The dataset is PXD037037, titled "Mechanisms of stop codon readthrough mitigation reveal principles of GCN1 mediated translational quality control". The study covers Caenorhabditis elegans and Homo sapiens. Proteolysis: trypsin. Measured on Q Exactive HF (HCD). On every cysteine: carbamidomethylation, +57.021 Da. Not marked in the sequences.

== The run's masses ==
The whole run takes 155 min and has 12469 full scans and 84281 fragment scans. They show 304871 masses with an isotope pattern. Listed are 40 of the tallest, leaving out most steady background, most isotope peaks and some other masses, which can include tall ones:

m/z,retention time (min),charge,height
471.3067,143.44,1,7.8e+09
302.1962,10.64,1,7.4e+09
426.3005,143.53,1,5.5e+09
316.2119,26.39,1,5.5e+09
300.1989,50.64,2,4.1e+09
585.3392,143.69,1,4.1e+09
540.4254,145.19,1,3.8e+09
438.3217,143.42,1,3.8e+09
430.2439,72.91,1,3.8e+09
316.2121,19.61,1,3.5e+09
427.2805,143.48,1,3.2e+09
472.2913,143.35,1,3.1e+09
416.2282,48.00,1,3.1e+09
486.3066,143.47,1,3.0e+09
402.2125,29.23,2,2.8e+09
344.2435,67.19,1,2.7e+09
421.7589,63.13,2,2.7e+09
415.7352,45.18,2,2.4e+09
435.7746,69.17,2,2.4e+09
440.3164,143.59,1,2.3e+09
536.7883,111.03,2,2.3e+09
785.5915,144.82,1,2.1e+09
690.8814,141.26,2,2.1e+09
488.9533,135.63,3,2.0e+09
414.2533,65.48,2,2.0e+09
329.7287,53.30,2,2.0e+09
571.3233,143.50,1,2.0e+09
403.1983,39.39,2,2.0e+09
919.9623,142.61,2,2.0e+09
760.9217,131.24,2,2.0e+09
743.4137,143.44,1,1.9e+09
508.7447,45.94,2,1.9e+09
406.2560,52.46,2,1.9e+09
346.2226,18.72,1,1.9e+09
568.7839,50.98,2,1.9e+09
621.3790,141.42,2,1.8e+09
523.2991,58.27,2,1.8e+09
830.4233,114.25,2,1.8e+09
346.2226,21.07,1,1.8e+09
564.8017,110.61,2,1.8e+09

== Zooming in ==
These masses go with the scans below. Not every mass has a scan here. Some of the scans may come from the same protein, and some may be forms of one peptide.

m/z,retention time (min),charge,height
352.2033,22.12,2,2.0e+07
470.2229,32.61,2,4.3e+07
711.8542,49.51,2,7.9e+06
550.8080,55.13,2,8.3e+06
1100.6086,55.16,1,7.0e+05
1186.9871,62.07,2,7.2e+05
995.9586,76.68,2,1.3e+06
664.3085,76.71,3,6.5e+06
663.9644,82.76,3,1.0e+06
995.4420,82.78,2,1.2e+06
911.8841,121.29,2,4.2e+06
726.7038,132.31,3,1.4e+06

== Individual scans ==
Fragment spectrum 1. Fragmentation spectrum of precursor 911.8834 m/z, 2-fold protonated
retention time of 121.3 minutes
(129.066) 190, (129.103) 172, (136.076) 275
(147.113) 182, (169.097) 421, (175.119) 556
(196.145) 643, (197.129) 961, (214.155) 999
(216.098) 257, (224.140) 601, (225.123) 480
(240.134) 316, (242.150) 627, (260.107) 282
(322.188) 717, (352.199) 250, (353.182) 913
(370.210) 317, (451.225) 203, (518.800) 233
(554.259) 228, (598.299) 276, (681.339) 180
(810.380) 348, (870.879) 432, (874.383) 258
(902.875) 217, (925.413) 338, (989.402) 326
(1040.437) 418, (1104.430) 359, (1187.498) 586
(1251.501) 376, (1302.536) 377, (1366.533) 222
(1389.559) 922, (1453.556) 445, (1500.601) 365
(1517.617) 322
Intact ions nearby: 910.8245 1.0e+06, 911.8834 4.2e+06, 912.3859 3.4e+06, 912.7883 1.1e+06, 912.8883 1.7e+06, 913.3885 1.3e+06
Fragment assignments: 175.12 [y1] | 322.19 [y2] | 451.23 [y3] | 598.30 [y4] | 874.38 [y6] | 989.40 [y7] | 1104.43 [y8] | 1251.50 [y9] | 1366.53 [y10] | 1453.56 [y11] | 242.15 [b2] | 370.21 [b3] | 681.34 [y5-64] | 810.38 [y6-64] | 1040.44 [y8-64] | 1187.50 [y9-64] | 1302.54 [y10-64] | 1389.56 [y11-64] | 1517.62 [y12-64] | 224.14 [b2-18] | 225.12 [b2-17] | 352.20 [b3-18] | 353.18 [b3-17] | 554.26 [b5-18] | 214.16 [a2] | 902.88 [p-18^2] | 216.10 [internal QS]
Candidate peptides:
  QLQSDFDDEM[+15.9949]FEFR 99%
From: Cuticle collagen 8 (col-8, P18833)

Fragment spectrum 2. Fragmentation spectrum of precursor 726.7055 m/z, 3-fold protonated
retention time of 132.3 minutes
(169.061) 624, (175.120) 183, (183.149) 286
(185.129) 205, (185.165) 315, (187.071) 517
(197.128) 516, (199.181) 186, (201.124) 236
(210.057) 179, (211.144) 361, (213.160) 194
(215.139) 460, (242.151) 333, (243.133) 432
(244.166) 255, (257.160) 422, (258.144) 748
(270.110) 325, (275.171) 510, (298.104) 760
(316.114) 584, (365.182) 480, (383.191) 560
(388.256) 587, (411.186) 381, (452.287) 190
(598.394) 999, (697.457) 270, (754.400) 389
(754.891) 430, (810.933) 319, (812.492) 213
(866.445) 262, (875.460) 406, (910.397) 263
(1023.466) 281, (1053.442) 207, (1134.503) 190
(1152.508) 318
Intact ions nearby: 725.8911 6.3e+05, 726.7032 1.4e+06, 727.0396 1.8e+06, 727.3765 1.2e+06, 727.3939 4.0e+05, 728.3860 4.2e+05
Fragment assignments: 275.17 [y2] | 388.26 [y3] | 598.39 [y5] | 697.46 [y6] | 812.49 [y7] | 754.40 [y13^2] | 810.93 [y14^2] | 875.46 [y15^2] | 187.07 [b2] | 316.11 [b3] | 257.16 [y2-18] | 258.14 [y2-17] | 866.45 [y15-18^2] | 169.06 [b2-18] | 298.10 [b3-18] | 411.19 [b4-18] | 183.15 [internal PI-28] | 197.13 [internal VP] | 201.12 [internal LS] | 211.14 [internal PI] | 215.14 [internal EI-28] | 242.15 [internal LQ] | 243.13 [internal EI] | 452.29 [internal PILQ]
Candidate peptides:
  EGEIELSNDHELDVPILQK 99%
From: Alpha-(1,3)-fucosyltransferase fut-1 (fut-1, G5EDR5)

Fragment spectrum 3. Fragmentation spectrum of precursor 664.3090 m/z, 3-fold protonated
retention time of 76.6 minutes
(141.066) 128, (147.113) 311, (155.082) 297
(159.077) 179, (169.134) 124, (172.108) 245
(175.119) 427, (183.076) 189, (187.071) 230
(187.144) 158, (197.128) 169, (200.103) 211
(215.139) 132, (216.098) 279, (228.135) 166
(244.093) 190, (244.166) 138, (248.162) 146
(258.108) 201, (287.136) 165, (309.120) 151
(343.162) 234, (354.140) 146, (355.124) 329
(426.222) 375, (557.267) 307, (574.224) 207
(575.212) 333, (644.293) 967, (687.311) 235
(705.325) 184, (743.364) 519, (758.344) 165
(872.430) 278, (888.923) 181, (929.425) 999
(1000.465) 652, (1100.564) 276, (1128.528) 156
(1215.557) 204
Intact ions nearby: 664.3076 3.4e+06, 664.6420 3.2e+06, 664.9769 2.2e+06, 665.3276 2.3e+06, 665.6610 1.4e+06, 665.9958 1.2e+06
Fragment assignments: 175.12 [y1] | 426.22 [y4] | 557.27 [y5] | 644.29 [y6] | 743.36 [y7] | 929.43 [y9] | 1000.47 [y10] | 1128.53 [y11] | 1215.56 [y12] | 200.10 [b2] | 705.33 [b7] | 183.08 [b2-17] | 354.14 [b4-18] | 355.12 [b4-17] | 574.22 [b6-18] | 575.21 [b6-17] | 687.31 [b7-18] | 758.34 [b8-18] | 172.11 [a2] | 141.07 [internal AS-18] | 159.08 [internal AS] | 187.07 [internal GE] | 216.10 [internal SQ] | 244.09 [internal AGD] | 258.11 [internal AGE] | 287.14 [internal ASQ]
Candidate peptides:
  QAGDYGLASQAGEVSMGGHR 99%
From: Calponin-like protein clik-2 (clik-2, Q09936)

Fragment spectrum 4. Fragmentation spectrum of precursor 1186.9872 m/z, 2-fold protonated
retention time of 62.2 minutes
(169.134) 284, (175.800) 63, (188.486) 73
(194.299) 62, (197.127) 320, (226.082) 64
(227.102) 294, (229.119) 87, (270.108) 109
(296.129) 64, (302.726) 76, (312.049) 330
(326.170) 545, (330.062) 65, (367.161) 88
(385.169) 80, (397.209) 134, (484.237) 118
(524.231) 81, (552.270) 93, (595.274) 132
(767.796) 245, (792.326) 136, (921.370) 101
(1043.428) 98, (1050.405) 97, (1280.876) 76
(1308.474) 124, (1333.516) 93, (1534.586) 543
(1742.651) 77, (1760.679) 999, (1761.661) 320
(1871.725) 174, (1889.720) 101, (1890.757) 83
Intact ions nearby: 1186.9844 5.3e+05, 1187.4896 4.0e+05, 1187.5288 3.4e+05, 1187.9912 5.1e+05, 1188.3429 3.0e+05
Fragment assignments: 792.33 [y6] | 921.37 [y7] | 1050.41 [y8] | 1534.59 [y12] | 767.80 [y12^2] | 1760.68 [y14] | 1889.72 [y15] | 1043.43 [y17^2] | 385.17 [b4] | 484.24 [b5] | 1871.73 [y15-18] | 270.11 [b3-18] | 367.16 [b4-18] | 595.27 [b6-18] | 169.13 [internal PV-28] | 197.13 [internal PV] | 227.10 [internal EP] | 229.12 [internal VE] | 326.17 [internal EPV]
Candidate peptides:
  ASEPVEPEPEEEEEEEEEEK 90%
From: Calponin-like protein clik-2 (clik-2, Q09936)

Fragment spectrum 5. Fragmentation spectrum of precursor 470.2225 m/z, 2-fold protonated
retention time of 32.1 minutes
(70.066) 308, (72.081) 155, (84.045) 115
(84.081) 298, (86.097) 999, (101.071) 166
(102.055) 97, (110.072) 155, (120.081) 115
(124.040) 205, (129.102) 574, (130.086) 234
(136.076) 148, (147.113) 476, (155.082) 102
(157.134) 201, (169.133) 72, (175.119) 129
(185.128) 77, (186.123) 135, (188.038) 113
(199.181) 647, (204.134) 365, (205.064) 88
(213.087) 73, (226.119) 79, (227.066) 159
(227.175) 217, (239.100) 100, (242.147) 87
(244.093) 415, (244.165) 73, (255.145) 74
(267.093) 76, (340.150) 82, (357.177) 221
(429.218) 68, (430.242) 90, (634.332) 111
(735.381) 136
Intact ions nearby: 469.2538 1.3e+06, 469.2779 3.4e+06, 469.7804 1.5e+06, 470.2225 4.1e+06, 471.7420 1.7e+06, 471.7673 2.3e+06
Fragment assignments: 175.12 [y1] | 430.24 [y4] | 634.33 [y6] | 735.38 [y7] | 205.06 [b2] | 255.15 [y2-17] | 70.07 [P immonium] | 120.08 [F immonium]
Candidate peptides:
  GM[+15.9949]TGFGTPR 90%
From: Calponin-like protein clik-2 (clik-2, Q09936)

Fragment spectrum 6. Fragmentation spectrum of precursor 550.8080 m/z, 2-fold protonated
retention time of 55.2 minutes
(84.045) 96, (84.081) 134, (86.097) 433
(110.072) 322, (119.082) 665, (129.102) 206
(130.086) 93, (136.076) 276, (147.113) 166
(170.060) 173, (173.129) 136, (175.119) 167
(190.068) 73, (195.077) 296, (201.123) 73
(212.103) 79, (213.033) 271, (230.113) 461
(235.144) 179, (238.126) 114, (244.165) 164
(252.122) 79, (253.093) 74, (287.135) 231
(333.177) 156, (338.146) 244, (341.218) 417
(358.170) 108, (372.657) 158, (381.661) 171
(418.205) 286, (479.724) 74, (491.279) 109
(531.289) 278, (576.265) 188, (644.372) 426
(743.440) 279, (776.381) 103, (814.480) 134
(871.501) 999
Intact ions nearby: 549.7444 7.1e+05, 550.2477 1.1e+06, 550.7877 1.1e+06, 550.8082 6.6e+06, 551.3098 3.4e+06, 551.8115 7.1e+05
Fragment assignments: 175.12 [y1] | 418.21 [y4] | 531.29 [y5] | 644.37 [y6] | 743.44 [y7] | 814.48 [y8] | 871.50 [y9] | 230.11 [b2] | 287.14 [b3] | 358.17 [b4] | 491.28 [y10-18^2] | 212.10 [b2-18] | 341.22 [internal GAVL] | 84.05 [E-18 immonium] | 86.10 [L/I immonium]
Candidate peptides:
  TQGAVLIGGER 99%
From: Aldehyde dehydrogenase (alh-4, A0A486WWU7)

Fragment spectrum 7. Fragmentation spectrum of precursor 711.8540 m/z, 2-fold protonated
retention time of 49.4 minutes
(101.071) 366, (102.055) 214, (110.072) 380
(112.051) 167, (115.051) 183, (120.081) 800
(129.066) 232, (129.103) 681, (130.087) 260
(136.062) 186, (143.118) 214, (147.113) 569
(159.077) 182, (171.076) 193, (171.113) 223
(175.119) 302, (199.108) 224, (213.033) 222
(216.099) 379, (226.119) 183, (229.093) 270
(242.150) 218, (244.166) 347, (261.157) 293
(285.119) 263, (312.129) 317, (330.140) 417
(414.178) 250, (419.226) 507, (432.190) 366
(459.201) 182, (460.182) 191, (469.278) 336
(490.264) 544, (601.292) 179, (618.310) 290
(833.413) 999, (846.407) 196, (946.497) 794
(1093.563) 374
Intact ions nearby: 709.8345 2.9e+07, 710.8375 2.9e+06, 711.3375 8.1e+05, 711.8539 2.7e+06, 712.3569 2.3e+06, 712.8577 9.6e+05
Fragment assignments: 147.11 [y1] | 261.16 [y2] | 419.23 [y4] | 490.26 [y5] | 833.41 [y8] | 946.50 [y9] | 1093.56 [y10] | 115.05 [b2] | 229.09 [b3] | 330.14 [b4] | 129.10 [y1-18] | 130.09 [y1-17] | 601.29 [y6-17] | 312.13 [b4-18] | 459.20 [b5-18] | 460.18 [b5-17] | 129.07 [internal AG] | 159.08 [internal GT] | 216.10 [internal NT] | 101.07 [Q immonium] | 120.08 [F immonium]
Candidate peptides:
  GGNTFLSQQAGTNK 99%
From: Calponin-like protein clik-2 (clik-2, Q09936)

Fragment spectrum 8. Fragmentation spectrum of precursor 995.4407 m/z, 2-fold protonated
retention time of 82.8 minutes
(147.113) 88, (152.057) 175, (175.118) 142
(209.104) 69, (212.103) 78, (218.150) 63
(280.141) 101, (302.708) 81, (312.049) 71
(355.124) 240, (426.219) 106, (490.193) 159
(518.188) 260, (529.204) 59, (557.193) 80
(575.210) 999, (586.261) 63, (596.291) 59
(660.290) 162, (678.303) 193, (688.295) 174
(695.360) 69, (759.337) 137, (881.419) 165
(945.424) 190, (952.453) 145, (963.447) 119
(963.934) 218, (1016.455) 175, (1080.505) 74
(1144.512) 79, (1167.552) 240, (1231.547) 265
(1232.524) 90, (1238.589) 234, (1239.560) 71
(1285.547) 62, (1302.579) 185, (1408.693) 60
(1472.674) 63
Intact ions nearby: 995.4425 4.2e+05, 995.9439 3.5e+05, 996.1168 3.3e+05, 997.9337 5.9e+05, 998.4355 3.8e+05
Fragment assignments: 175.12 [y1] | 426.22 [y4] | 660.29 [y6] | 945.42 [y9] | 1016.46 [y10] | 1144.51 [y11] | 1231.55 [y12] | 1302.58 [y13] | 1472.67 [y15] | 355.12 [b4] | 518.19 [b5] | 575.21 [b6] | 688.30 [b7] | 759.34 [b8] | 596.29 [y6-64] | 695.36 [y7-64] | 881.42 [y9-64] | 952.45 [y10-64] | 1167.55 [y12-64] | 1238.59 [y13-64] | 1285.55 [y13-17] | 1408.69 [y15-64] | 557.19 [b6-18] | 212.10 [a3] | 490.19 [a5]
Candidate peptides:
  [-17.0265]-QAGDYGLASQAGEVSM[+15.9949]GGHR 99%
From: Calponin-like protein clik-2 (clik-2, Q09936)

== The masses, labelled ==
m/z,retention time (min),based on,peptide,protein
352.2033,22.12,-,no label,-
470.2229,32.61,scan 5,GM[+15.9949]TGFGTPR,clik-2
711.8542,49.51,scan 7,GGNTFLSQQAGTNK,clik-2
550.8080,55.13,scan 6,TQGAVLIGGER,alh-4
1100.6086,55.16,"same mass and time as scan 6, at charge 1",TQGAVLIGGER,alh-4
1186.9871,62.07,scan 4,ASEPVEPEPEEEEEEEEEEK,clik-2
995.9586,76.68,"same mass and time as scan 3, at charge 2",QAGDYGLASQAGEVSMGGHR,clik-2
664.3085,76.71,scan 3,QAGDYGLASQAGEVSMGGHR,clik-2
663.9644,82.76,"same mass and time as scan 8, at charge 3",[-17.0265]-QAGDYGLASQAGEVSM[+15.9949]GGHR,clik-2
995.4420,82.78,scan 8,[-17.0265]-QAGDYGLASQAGEVSM[+15.9949]GGHR,clik-2
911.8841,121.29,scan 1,QLQSDFDDEM[+15.9949]FEFR,col-8
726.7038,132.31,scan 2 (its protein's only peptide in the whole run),EGEIELSNDHELDVPILQK,fut-1 (rests on one peptide)

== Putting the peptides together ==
- Scans 3, 4, 5, 7 and 8: 4 peptides of Calponin-like protein clik-2 (clik-2, Q09936). These scans cover residues 24-37, 122-141, 269-277 and 340-359 of its 397 residues.